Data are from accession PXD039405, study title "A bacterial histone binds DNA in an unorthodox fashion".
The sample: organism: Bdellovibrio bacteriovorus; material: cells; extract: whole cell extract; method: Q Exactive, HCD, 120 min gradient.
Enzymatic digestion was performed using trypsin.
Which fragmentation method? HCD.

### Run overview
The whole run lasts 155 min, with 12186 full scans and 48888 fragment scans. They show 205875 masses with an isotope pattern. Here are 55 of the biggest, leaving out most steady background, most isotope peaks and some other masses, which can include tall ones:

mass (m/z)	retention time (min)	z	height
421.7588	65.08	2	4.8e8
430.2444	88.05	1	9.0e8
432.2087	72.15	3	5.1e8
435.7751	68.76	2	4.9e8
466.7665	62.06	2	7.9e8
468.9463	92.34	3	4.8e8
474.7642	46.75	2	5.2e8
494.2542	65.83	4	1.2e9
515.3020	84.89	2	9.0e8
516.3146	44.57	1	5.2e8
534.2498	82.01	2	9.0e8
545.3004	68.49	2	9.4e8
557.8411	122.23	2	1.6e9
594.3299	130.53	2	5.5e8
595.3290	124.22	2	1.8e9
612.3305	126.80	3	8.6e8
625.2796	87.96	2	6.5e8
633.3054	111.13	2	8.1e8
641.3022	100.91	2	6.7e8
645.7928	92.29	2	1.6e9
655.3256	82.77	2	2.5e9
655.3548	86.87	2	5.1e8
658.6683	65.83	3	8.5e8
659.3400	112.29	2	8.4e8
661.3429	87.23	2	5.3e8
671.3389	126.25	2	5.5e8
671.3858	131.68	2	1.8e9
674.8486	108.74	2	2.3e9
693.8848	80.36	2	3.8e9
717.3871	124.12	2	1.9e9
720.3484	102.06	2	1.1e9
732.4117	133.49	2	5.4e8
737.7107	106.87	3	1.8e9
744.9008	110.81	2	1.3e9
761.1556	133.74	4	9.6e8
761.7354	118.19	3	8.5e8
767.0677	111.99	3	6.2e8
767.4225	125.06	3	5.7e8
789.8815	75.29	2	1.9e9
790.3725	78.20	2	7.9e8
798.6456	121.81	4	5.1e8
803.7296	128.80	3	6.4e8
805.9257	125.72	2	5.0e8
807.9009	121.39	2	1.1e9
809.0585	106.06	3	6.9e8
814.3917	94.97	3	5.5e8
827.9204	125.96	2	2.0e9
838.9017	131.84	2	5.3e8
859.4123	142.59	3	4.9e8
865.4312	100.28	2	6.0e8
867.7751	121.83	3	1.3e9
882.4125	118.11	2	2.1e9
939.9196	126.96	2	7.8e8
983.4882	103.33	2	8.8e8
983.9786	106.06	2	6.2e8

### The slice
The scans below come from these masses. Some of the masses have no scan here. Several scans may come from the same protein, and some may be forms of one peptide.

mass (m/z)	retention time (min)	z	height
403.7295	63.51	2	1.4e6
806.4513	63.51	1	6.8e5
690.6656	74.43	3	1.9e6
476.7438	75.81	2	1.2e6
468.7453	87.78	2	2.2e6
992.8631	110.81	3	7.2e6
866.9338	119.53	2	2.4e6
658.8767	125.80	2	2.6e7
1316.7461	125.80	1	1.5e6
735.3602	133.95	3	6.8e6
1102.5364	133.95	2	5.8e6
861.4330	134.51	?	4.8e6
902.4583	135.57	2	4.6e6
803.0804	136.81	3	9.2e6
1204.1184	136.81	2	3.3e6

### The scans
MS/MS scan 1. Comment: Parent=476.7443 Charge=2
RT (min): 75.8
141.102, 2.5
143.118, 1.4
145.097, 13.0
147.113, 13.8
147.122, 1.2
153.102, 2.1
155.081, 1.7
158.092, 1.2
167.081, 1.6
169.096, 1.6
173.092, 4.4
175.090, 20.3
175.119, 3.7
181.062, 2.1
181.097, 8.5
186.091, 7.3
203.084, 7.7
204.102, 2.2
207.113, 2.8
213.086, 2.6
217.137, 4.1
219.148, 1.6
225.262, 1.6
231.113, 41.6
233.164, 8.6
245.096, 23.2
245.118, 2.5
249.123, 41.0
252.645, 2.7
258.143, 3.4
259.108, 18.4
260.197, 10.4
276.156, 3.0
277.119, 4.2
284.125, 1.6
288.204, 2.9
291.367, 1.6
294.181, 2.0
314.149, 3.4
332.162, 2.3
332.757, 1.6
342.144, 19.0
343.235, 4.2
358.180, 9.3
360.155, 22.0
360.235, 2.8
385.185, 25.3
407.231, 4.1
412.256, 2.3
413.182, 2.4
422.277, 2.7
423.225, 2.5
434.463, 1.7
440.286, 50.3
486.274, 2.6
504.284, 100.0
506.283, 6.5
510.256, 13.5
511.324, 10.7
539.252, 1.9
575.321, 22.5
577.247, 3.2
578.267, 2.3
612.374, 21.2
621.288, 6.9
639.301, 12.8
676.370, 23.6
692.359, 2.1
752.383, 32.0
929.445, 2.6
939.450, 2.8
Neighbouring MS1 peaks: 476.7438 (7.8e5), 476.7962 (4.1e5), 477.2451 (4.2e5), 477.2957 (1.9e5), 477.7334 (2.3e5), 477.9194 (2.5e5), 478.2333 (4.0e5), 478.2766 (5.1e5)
Assigned peaks:
147.113 → y1
249.123 → a2
252.645 → y4 2+
259.108 → b2-H2O
260.197 → y2
277.119 → b2
343.235 → y3-CH4SO
358.180 → internal PM[+15.9949]L
360.155 → b3-H2O
407.231 → y3
440.286 → y4-CH4SO
486.274 → y4-H2O
504.284 → y4
511.324 → y5-CH4SO
575.321 → y5
612.374 → y6-CH4SO
676.370 → y6
Best match: EFTAPM[+15.9949]LK
P(correct): 0.99
Alternatives: n/a
Protein: Elongation factor G 1 (fusA1, Q6MJ13)

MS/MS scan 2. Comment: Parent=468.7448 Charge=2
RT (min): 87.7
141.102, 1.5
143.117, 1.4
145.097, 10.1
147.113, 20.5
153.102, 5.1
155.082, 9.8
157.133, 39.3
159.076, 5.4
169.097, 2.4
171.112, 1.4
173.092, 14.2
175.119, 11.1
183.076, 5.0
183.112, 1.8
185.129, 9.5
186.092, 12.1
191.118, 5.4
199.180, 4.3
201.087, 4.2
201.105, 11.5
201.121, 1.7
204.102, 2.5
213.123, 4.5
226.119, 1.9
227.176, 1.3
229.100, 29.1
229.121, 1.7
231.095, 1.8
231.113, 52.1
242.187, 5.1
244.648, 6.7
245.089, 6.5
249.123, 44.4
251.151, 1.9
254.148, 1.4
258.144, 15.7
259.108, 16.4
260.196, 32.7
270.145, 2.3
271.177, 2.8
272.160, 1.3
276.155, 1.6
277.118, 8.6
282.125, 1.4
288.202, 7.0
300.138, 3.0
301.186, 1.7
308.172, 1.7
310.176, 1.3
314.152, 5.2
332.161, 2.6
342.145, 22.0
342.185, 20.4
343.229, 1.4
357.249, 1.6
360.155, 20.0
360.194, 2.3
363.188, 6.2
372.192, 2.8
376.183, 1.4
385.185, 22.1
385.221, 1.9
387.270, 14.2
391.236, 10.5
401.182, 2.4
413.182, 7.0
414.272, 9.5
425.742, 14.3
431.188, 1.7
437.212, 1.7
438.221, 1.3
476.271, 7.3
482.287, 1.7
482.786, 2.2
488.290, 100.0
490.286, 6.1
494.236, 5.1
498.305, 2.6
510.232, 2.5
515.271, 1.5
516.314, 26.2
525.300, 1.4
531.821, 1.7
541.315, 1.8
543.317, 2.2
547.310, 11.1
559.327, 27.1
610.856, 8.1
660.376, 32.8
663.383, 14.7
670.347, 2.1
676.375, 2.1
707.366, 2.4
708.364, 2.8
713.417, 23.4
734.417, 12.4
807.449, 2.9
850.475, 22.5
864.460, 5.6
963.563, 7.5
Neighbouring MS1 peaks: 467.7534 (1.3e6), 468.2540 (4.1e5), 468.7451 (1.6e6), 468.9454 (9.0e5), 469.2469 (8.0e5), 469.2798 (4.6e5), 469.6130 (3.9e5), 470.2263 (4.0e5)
Against scan 1, the neutral mass is about 16.00 Da lighter. The peaks in common include that scan's b2, y1 and y2. Shifted by that mass, divided by the ion's charge: scan 1's y3 to 391.236, y4 to 488.290, y4 2+ to 244.648, y5 to 559.327, y6 to 660.376.
Assigned peaks:
147.113 → y1
242.187 → y2-H2O
244.648 → y4 2+
249.123 → a2
259.108 → b2-H2O
260.196 → y2
270.145 → internal TAP
277.118 → b2
300.138 → internal APM
342.185 → internal PML
360.155 → b3-H2O
391.236 → y3
401.182 → internal TAPM
431.188 → b4-H2O
488.290 → y4
559.327 → y5
660.376 → y6
807.449 → y7
Best match: EFTAPMLK
P(correct): 0.99
Alternatives: n/a
Protein: Elongation factor G 1 (fusA1, Q6MJ13)
Likely also present: EAAFEVLR (2+), giving y1 175.119, b2 201.087, y2 288.202, y3 387.270, y4 516.314, y5 663.383, y6 734.417

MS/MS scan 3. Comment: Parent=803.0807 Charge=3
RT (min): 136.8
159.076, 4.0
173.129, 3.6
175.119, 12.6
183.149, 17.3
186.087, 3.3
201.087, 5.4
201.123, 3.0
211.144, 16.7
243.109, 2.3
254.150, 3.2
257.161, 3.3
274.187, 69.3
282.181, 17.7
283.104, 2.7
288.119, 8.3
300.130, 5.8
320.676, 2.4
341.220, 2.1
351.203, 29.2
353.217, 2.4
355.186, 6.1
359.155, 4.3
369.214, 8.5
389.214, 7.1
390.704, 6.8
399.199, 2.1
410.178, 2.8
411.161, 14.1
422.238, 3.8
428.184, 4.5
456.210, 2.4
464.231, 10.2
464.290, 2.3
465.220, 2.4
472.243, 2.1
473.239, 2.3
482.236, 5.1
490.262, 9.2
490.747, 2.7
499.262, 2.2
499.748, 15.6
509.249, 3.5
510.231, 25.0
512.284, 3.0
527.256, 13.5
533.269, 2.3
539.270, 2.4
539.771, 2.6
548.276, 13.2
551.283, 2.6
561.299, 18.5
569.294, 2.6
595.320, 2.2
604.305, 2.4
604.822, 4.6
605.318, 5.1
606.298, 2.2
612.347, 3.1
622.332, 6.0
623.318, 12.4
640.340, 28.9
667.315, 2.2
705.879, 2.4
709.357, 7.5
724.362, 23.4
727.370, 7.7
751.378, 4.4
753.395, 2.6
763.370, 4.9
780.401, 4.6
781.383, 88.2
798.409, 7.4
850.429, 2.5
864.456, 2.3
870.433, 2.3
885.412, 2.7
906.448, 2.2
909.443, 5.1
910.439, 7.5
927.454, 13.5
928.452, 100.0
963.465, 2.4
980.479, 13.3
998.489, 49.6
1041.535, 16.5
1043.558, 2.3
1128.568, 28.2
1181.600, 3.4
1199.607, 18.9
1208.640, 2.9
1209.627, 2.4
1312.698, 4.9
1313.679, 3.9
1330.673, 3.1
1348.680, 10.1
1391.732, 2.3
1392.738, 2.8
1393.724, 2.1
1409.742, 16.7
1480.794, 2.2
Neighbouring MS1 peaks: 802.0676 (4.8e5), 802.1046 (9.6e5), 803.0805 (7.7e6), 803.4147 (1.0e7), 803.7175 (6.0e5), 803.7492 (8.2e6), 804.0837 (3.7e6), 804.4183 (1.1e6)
Assigned peaks:
159.076 → internal SA
173.129 → internal IS-CO
175.119 → y1
183.149 → internal PL-CO
186.087 → b2
201.087 → internal AE
201.123 → internal IS
211.144 → internal PL
243.109 → b3
257.161 → y2-NH3
274.187 → y2
282.181 → internal APL
283.104 → b4-NH3
288.119 → internal SAE
300.130 → b4
341.220 → internal QVI
353.217 → internal APLA
359.155 → internal SAEA
369.214 → internal PLAS
389.214 → y3
410.178 → b5-H2O
411.161 → b5-NH3
428.184 → b5
473.239 → y4-NH3
490.262 → y4
499.262 → a6
509.249 → b6-H2O
510.231 → b6-NH3
527.256 → b6
561.299 → y5
612.347 → a7
622.332 → b7-H2O
623.318 → b7-NH3
640.340 → b7
709.357 → b8-H2O
724.362 → y6
727.370 → b8
763.370 → y7-H2O
780.401 → b9-H2O
781.383 → y7
798.409 → b9
909.443 → b10-H2O
927.454 → b10
928.452 → y8
980.479 → b11-H2O
998.489 → b11
1041.535 → y9
1128.568 → y10
1181.600 → y11-H2O
1199.607 → y11
1312.698 → y12
1348.680 → b15-H2O
1391.732 → y13-H2O
1392.738 → y13-H2O isotope
1409.742 → y13
Best match: QGGGQVISAEAPLASLFGYATDVR
P(correct): 0.99
Alternatives: n/a
Protein: Elongation factor G 1 (fusA1, Q6MJ13)

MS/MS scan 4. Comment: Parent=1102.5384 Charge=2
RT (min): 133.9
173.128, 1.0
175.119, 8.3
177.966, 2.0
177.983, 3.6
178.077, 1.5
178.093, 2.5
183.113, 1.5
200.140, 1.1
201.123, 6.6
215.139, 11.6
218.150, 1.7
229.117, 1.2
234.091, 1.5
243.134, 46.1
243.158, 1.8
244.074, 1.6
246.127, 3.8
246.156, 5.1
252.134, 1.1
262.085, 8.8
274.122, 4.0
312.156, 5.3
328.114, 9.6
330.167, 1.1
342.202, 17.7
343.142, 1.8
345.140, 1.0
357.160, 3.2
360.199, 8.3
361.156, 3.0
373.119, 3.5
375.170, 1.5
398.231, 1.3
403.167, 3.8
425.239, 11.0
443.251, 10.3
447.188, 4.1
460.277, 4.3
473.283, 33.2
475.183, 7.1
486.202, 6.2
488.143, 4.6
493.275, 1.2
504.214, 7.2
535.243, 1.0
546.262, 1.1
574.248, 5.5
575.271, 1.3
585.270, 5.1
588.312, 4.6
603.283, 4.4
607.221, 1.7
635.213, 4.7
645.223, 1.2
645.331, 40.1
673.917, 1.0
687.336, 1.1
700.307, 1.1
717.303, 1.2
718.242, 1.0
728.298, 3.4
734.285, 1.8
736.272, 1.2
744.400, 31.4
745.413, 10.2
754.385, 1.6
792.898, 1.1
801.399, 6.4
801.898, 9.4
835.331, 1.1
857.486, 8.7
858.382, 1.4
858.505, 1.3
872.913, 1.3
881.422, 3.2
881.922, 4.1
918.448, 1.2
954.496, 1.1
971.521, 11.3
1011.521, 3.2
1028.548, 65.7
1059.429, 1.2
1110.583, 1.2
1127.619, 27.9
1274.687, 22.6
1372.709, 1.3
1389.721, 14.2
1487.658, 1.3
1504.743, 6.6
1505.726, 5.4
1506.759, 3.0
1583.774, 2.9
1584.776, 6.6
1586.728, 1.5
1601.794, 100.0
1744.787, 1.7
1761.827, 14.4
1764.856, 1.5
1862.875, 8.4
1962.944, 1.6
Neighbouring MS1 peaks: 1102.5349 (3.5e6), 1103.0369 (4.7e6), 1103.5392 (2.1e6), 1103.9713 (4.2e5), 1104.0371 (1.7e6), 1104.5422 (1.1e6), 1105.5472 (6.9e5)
Assigned peaks:
173.128 → internal VT-CO
175.119 → y1
183.113 → internal VT-H2O
201.123 → internal VT
215.139 → a2
229.117 → internal EV
234.091 → internal TC[+57.0215]-CO
243.134 → b2
244.074 → internal TC[+57.0215]-H2O
246.156 → y2
262.085 → internal TC[+57.0215]
312.156 → internal EVT-H2O
328.114 → internal PDD
330.167 → internal EVT
342.202 → b3
343.142 → internal VTC[+57.0215]-H2O
360.199 → y3
361.156 → internal VTC[+57.0215]
373.119 → internal C[+57.0215]PD
425.239 → b4-H2O
443.251 → b4
473.283 → y4
475.183 → internal PDDF
488.143 → internal C[+57.0215]PDD
574.248 → internal PDDFV
585.270 → b5-H2O
588.312 → y5
603.283 → b5
645.331 → y6
744.400 → y7
801.399 → y15 2+
801.898 → y15 2+ isotope
857.486 → y8
881.422 → y16 2+
881.922 → y16 2+ isotope
954.496 → y9-NH3
971.521 → y9
1011.521 → y10-NH3
1028.548 → y10
1110.583 → y11-NH3
1127.619 → y11
1274.687 → y12
1389.721 → y13
1504.743 → y14
1583.774 → y15-H2O
1584.776 → y15-NH3
1601.794 → y15
1744.787 → y16-NH3
1761.827 → y16
1862.875 → y17
Best match: LEVTC[+57.0215]PDDFVGNIVGDLNAR
P(correct): 0.99
Alternatives: n/a
Protein: Elongation factor G 1 (fusA1, Q6MJ13)

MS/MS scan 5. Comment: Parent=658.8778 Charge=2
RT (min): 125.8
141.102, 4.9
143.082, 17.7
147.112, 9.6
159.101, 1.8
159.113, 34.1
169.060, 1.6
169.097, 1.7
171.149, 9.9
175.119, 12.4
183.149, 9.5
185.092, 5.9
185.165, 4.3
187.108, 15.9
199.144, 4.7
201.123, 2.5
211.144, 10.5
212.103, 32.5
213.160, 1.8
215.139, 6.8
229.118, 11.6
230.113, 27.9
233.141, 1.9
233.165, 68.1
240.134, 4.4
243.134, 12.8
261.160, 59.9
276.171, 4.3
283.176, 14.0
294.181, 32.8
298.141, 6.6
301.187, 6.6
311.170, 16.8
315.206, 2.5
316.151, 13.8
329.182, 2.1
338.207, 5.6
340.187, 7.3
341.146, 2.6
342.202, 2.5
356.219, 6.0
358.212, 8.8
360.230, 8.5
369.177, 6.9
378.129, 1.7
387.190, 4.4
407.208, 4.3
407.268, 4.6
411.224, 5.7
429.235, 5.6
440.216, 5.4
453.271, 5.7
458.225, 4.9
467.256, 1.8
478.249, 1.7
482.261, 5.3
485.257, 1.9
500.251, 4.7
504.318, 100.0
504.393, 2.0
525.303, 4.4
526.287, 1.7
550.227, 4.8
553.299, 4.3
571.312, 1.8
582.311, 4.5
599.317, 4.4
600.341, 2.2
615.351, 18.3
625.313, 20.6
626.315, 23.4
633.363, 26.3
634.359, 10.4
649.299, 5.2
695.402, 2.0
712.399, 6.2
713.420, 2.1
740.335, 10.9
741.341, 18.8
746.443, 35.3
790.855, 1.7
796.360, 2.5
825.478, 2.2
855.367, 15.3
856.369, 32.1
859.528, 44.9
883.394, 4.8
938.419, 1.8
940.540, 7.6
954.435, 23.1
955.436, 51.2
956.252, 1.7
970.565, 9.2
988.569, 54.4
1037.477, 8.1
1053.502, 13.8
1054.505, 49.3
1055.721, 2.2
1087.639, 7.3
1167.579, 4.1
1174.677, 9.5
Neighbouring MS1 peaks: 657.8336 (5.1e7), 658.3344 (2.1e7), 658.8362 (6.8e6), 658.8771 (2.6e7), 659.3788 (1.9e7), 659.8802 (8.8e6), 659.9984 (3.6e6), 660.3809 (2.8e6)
Assigned peaks:
143.082 → b2
147.112 → y1
212.103 → b3-H2O
230.113 → b3
276.171 → y2-H2O
294.181 → y2
298.141 → internal SVE-H2O
301.187 → a4
311.170 → b4-H2O
316.151 → internal SVE
329.182 → b4
338.207 → internal ELL-H2O
340.187 → internal LEP
342.202 → internal VEL
356.219 → internal ELL
358.212 → internal PIF
387.190 → internal ASVE
407.268 → y3
429.235 → internal SVEL
440.216 → b5-H2O
453.271 → internal LLEP
458.225 → b5
485.257 → internal ELLE
504.318 → y4
553.299 → b6-H2O
571.312 → b6
615.351 → y5-H2O
633.363 → y5
746.443 → y6
859.528 → y7
970.565 → y8-H2O
988.569 → y8
1087.639 → y9
1174.677 → y10
Best match: AASVELLEPIFK
P(correct): 0.99
Alternatives: n/a
Protein: Elongation factor G 1 (fusA1, Q6MJ13)
Likely also present: ERVDVLLDPGSFVEMDR (3+), giving y1 175.119, y4 550.227, b5 599.317, y5 649.299, b6 712.399, y6 796.360, b7 825.478, y7 883.394, y9 1037.477

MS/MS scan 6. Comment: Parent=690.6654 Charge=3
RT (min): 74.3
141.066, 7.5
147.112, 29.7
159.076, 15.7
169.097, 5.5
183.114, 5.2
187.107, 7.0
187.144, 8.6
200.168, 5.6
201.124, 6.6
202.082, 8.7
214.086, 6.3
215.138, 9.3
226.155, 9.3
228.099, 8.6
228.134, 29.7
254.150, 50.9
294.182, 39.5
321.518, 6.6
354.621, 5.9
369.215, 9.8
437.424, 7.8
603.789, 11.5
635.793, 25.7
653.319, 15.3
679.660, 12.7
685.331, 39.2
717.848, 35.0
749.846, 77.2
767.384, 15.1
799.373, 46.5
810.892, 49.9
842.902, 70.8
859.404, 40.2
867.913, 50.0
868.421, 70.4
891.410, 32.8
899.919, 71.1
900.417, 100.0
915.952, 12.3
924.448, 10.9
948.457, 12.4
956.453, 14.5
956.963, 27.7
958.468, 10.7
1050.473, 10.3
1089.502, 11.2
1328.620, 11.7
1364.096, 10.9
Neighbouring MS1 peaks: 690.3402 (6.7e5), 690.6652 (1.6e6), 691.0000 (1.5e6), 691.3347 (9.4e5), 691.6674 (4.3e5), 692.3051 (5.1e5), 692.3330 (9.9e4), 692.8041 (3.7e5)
Assigned peaks:
141.066 → b2-H2O
147.112 → y1
159.076 → b2
169.097 → internal SV-H2O
183.114 → y3 2+
187.107 → internal SV
187.144 → internal TL-CO
202.082 → internal NS
215.138 → internal TL
228.134 → internal LN
254.150 → b3-H2O
294.182 → y2
603.789 → y11-CH4SO 2+
635.793 → y11 2+
685.331 → y12 2+
717.848 → y13-CH4SO 2+
749.846 → y13 2+
767.384 → y14-CH4SO 2+
799.373 → y14 2+
842.902 → y15 2+
891.410 → y16-NH3 2+
899.919 → y16 2+
900.417 → y16 2+ isotope
956.453 → y17 2+
956.963 → y17 2+ isotope
1050.473 → y10-CH4SO
Best match: GTLNSVEVRPDSSSEM[+15.9949]AFK
P(correct): 0.99
Alternatives: n/a
Protein: Elongation factor G 1 (fusA1, Q6MJ13)

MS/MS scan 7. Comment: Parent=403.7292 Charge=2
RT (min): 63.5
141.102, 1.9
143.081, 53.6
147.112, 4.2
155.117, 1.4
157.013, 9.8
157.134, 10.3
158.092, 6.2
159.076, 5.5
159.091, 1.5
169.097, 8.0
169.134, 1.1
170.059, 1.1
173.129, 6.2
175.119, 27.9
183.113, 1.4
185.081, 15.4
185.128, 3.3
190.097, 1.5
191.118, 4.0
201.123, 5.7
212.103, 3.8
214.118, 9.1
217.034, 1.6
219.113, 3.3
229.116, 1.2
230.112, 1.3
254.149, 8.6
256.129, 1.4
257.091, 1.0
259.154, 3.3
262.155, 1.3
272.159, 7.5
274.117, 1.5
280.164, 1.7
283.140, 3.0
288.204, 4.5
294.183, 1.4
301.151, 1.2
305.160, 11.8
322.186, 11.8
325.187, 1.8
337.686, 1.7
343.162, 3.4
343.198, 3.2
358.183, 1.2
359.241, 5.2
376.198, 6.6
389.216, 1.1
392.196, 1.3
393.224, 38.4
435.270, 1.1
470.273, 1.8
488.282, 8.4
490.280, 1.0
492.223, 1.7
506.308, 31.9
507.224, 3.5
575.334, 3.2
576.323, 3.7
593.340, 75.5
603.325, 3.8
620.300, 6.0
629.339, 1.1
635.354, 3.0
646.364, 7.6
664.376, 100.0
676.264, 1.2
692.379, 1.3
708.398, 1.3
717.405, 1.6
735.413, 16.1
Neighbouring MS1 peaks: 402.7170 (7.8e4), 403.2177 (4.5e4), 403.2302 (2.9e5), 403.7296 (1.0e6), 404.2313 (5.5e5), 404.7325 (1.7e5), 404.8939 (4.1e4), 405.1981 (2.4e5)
Assigned peaks:
143.081 → b2
157.134 → internal LA-CO
158.092 → y1-NH3
159.076 → internal AS
173.129 → internal SL-CO
175.119 → y1
183.113 → internal SL-H2O
185.128 → internal LA
191.118 → internal AF-CO
201.123 → internal SL
212.103 → internal AAS-H2O
214.118 → b3
219.113 → internal AF
230.112 → internal AAS
254.149 → internal ASL-H2O
272.159 → internal ASL
283.140 → b4-H2O
301.151 → b4
305.160 → y2-NH3
322.186 → y2
343.198 → internal AASL
376.198 → y3-NH3
393.224 → y3
506.308 → y4
575.334 → y5-H2O
593.340 → y5
646.364 → y6-H2O
664.376 → y6
717.405 → y7-H2O
735.413 → y7
Best match: AAASLAFR
P(correct): 0.99
Alternatives: n/a
Protein: Elongation factor G 1 (fusA1, Q6MJ13)

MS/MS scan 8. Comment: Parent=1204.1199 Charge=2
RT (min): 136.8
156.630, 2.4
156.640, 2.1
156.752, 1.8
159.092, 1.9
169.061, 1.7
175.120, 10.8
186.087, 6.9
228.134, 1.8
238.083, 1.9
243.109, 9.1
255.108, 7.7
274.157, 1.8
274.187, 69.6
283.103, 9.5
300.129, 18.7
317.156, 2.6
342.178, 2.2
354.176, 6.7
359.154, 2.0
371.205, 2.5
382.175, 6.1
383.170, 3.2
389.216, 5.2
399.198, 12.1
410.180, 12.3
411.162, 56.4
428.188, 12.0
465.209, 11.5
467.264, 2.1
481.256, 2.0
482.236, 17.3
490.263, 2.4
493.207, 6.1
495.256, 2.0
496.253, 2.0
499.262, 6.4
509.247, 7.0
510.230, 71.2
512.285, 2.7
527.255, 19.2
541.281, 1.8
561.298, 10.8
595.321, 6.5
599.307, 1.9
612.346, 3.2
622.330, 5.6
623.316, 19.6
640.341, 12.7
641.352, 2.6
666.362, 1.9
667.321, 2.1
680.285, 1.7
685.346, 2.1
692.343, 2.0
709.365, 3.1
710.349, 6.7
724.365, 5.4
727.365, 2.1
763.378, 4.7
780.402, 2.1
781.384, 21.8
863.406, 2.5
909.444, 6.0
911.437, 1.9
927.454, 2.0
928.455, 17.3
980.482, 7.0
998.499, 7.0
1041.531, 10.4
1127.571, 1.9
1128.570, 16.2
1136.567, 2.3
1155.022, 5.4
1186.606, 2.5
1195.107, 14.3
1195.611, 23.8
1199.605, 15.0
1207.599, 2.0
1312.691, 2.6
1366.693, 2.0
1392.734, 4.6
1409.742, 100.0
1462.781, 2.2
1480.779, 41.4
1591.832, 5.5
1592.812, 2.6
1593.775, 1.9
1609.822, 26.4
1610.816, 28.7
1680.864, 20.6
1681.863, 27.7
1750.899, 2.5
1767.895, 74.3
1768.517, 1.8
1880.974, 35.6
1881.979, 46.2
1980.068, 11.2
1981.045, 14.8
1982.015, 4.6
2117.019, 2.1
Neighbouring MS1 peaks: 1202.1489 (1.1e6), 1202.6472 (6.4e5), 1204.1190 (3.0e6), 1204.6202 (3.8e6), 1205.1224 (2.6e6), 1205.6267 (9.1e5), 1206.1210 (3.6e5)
Same neutral mass as scan 3, in a different charge state and at about the same time. Shared peaks include that scan's y6, y7, y8, y9, y10, y11, y12 and y13.
Assigned peaks:
169.061 → b2-NH3
175.120 → y1
186.087 → b2
228.134 → internal QV
243.109 → b3
274.187 → y2
283.103 → b4-NH3
300.129 → b4
342.178 → internal GGQV
359.154 → internal SAEA
371.205 → y3-H2O
389.216 → y3
410.180 → b5-H2O
411.162 → b5-NH3
428.188 → b5
490.263 → y4
499.262 → a6
509.247 → b6-H2O
510.230 → b6-NH3
527.255 → b6
561.298 → y5
612.346 → a7
622.330 → b7-H2O
623.316 → b7-NH3
640.341 → b7
709.365 → b8-H2O
710.349 → b8-NH3
724.365 → y6
727.365 → b8
763.378 → y7-H2O
780.402 → b9-H2O
781.384 → y7
909.444 → b10-H2O
911.437 → y8-NH3
927.454 → b10
928.455 → y8
980.482 → b11-H2O
998.499 → b11
1041.531 → y9
1128.570 → y10
1195.107 → prec-H2O 2+
1195.611 → prec-NH3 2+
1199.605 → y11
1312.691 → y12
1366.693 → b15
1392.734 → y13-NH3
1409.742 → y13
1480.779 → y14
1592.812 → y15-NH3
1609.822 → y15
1610.816 → y15 isotope
1680.864 → y16
1681.863 → y16 isotope
1767.895 → y17
1880.974 → y18
1881.979 → y18 isotope
1980.068 → y19
2117.019 → b22-NH3
Best match: QGGGQVISAEAPLASLFGYATDVR
P(correct): 0.99
Alternatives: n/a
Protein: Elongation factor G 1 (fusA1, Q6MJ13)

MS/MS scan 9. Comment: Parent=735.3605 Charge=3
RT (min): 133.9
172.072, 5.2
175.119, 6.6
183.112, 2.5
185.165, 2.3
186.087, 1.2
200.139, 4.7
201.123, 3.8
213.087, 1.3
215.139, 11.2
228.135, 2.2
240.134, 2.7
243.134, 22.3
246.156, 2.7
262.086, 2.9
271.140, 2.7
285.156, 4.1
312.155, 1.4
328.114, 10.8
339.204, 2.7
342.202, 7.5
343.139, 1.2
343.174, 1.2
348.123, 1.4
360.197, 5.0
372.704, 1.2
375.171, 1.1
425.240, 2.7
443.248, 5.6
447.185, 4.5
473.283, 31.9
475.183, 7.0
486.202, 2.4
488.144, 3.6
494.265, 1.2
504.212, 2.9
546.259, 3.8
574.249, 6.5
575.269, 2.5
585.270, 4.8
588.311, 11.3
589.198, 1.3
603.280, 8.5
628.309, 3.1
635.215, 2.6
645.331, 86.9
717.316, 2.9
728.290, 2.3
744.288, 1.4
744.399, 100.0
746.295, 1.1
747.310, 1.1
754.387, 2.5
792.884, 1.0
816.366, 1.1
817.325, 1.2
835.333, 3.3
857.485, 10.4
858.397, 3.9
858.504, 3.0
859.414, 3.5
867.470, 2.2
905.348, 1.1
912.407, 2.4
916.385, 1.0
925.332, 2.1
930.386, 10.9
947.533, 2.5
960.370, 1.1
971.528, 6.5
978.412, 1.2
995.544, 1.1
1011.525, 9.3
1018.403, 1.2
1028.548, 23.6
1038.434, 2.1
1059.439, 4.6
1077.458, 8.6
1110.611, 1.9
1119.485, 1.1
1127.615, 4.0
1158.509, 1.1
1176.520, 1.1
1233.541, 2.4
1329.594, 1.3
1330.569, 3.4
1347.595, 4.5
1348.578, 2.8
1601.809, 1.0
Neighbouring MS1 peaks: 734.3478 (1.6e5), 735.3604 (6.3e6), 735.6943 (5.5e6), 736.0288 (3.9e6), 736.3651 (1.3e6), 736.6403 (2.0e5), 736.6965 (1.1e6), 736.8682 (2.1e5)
The same neutral mass as scan 4, in a different charge state and at about the same time. Recurring here: that scan's y4, y5, y6, y7, y8, y9, y10 and y11.
Assigned peaks:
172.072 → internal GN
175.119 → y1
183.112 → internal VT-H2O
186.087 → internal NA
200.139 → internal NI-CO
201.123 → internal VT
213.087 → internal PD
215.139 → a2
228.135 → internal NI
243.134 → b2
246.156 → y2
262.086 → internal TC[+57.0215]
271.140 → internal VGN
285.156 → internal GNI
328.114 → internal PDD
342.202 → b3
343.174 → y3-NH3
360.197 → y3
372.704 → y7 2+
425.240 → b4-H2O
443.248 → b4
473.283 → y4
475.183 → internal PDDF
488.144 → internal C[+57.0215]PDD
574.249 → internal PDDFV
585.270 → b5-H2O
588.311 → y5
603.280 → b5
628.309 → y6-NH3
645.331 → y6
744.399 → y7
792.884 → y15-NH3 2+
857.485 → y8
930.386 → b8
971.528 → y9
1011.525 → y10-NH3
1028.548 → y10
1059.439 → b9-H2O
1077.458 → b9
1127.615 → y11
1158.509 → b10-H2O
1176.520 → b10
1233.541 → b11
1330.569 → b12-NH3
1347.595 → b12
Best match: LEVTC[+57.0215]PDDFVGNIVGDLNAR
P(correct): 0.99
Alternatives: n/a
Protein: Elongation factor G 1 (fusA1, Q6MJ13)

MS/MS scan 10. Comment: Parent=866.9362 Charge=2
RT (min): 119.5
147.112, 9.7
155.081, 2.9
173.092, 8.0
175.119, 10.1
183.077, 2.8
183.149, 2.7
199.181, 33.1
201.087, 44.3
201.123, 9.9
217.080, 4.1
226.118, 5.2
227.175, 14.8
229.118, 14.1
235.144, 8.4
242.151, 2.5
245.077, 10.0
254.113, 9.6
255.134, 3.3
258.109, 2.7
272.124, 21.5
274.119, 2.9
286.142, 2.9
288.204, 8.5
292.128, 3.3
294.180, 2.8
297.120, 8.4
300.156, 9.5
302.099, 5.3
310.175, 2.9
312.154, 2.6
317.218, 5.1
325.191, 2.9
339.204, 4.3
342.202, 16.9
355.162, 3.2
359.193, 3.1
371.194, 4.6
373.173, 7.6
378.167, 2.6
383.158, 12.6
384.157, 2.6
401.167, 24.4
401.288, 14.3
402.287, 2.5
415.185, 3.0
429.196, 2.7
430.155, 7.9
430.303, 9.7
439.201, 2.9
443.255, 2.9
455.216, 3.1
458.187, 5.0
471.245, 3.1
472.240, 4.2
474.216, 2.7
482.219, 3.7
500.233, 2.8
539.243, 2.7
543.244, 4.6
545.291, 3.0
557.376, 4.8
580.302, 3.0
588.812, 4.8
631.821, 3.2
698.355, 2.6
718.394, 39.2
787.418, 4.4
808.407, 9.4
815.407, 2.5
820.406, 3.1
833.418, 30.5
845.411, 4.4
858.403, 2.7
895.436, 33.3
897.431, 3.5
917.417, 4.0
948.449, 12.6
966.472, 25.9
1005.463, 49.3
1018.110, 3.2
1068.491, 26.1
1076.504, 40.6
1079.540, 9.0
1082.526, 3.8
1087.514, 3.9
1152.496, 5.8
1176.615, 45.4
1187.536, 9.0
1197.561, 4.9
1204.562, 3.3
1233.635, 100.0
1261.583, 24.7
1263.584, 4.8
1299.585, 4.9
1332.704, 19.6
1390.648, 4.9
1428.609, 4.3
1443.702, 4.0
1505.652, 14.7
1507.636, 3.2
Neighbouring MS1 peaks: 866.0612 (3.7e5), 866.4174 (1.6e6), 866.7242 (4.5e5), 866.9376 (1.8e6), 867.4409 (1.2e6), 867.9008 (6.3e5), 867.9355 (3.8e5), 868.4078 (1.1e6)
Assigned peaks:
147.112 → y1
155.081 → internal GP
173.092 → a2
183.077 → b2-H2O
201.087 → b2
201.123 → internal EV-CO
229.118 → internal EV
254.113 → b3-H2O
272.124 → b3
286.142 → internal EVG
300.156 → internal AEV
317.218 → y3
339.204 → internal GPLA
371.194 → internal AAEV
373.173 → a4
383.158 → b4-H2O
401.167 → b4
430.303 → y4
472.240 → a5
482.219 → b5-H2O
500.233 → b5
539.243 → b6-H2O
580.302 → y11-NH3 2+
588.812 → y11 2+
808.407 → y7
895.436 → y8
966.472 → y9
1176.615 → y11
1233.635 → y12
1332.704 → y13
Best match: EAAEVGPLASC[+57.0215]SMLGIK
P(correct): 0.99
Alternatives: n/a
Protein: Elongation factor G 1 (fusA1, Q6MJ13)

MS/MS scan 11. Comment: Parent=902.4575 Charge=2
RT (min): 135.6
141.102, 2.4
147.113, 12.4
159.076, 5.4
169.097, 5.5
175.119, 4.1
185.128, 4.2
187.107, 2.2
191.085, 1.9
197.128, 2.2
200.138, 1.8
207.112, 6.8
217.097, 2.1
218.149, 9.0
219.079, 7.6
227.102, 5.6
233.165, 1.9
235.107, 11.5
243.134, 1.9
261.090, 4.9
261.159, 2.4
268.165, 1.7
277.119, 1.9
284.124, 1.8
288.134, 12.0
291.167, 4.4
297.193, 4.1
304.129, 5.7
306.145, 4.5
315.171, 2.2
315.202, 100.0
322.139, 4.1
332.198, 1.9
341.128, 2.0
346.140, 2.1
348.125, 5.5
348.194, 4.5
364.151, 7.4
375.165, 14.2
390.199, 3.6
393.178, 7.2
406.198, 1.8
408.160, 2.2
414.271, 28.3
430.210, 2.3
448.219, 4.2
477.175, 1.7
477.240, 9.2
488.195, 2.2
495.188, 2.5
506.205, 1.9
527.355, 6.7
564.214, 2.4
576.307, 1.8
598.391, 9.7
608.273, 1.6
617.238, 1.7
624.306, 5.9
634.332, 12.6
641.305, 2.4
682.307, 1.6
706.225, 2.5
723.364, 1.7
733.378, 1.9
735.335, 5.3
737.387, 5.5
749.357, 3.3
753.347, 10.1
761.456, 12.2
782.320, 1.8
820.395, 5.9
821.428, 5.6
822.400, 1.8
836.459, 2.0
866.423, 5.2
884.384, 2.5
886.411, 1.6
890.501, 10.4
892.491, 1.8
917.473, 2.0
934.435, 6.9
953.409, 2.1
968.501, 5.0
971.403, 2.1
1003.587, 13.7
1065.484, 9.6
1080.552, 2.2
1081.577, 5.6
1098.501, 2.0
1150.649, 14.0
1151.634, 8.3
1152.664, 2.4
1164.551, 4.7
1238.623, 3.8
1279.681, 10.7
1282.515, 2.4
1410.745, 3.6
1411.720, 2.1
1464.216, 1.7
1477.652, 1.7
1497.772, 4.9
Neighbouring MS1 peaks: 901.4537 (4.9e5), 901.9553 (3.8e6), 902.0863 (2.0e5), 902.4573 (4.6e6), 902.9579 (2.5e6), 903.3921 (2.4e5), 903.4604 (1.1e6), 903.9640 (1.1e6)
Assigned peaks:
141.102 → internal PA-CO
147.113 → y1
159.076 → b2
169.097 → internal PA
185.128 → internal AI
191.085 → internal SM-CO
197.128 → internal VP
200.138 → y2-H2O
207.112 → internal SF-CO
217.097 → internal SF-H2O
218.149 → y2
219.079 → internal SM
233.165 → internal FL-CO
235.107 → internal SF
243.134 → internal LE
261.090 → internal ME
261.159 → internal FL
268.165 → internal VPA
277.119 → internal EF
288.134 → b3-H2O
297.193 → y3-H2O
304.129 → internal SFS-H2O
306.145 → b3
315.202 → y3
322.139 → internal SFS
346.140 → internal EYA-H2O
348.194 → internal YAI
364.151 → internal EYA
375.165 → b4-H2O
390.199 → internal EFL
393.178 → b4
406.198 → internal LEY
408.160 → internal MEF
414.271 → y4
495.188 → internal FSME
506.205 → b5-H2O
527.355 → y5
598.391 → y6
761.456 → y7
782.320 → b7-H2O
890.501 → y8
1003.587 → y9
1150.649 → y10
1279.681 → y11
1410.745 → y12
1497.772 → y13
Best match: ASFSMEFLEYAIVPAK via the M+1 peak
P(correct): 0.99
Alternatives: n/a
Protein: Elongation factor G 1 (fusA1, Q6MJ13)

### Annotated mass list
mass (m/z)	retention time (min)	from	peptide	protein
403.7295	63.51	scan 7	AAASLAFR	fusA1
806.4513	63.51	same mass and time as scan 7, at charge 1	AAASLAFR	fusA1
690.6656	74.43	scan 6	GTLNSVEVRPDSSSEM[+15.9949]AFK	fusA1
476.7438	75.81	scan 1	EFTAPM[+15.9949]LK	fusA1
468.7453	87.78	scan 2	EFTAPMLK	fusA1
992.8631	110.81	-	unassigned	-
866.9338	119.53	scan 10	EAAEVGPLASC[+57.0215]SMLGIK	fusA1
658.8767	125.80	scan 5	AASVELLEPIFK	fusA1
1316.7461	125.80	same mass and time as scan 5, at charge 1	AASVELLEPIFK	fusA1
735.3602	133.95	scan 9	LEVTC[+57.0215]PDDFVGNIVGDLNAR	fusA1
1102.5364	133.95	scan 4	LEVTC[+57.0215]PDDFVGNIVGDLNAR	fusA1
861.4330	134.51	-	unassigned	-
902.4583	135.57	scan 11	ASFSMEFLEYAIVPAK via the M+1 peak	fusA1
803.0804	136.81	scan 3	QGGGQVISAEAPLASLFGYATDVR	fusA1
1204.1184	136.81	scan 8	QGGGQVISAEAPLASLFGYATDVR	fusA1

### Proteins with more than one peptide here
- Scans 1, 2, 3, 4, 5, 6, 7, 8, 9, 10 and 11: 8 peptides of Elongation factor G 1 (fusA1, Q6MJ13). These scans cover residues 539-546, 554-597, 602-633, 644-667 and 674-689 of its 701 residues.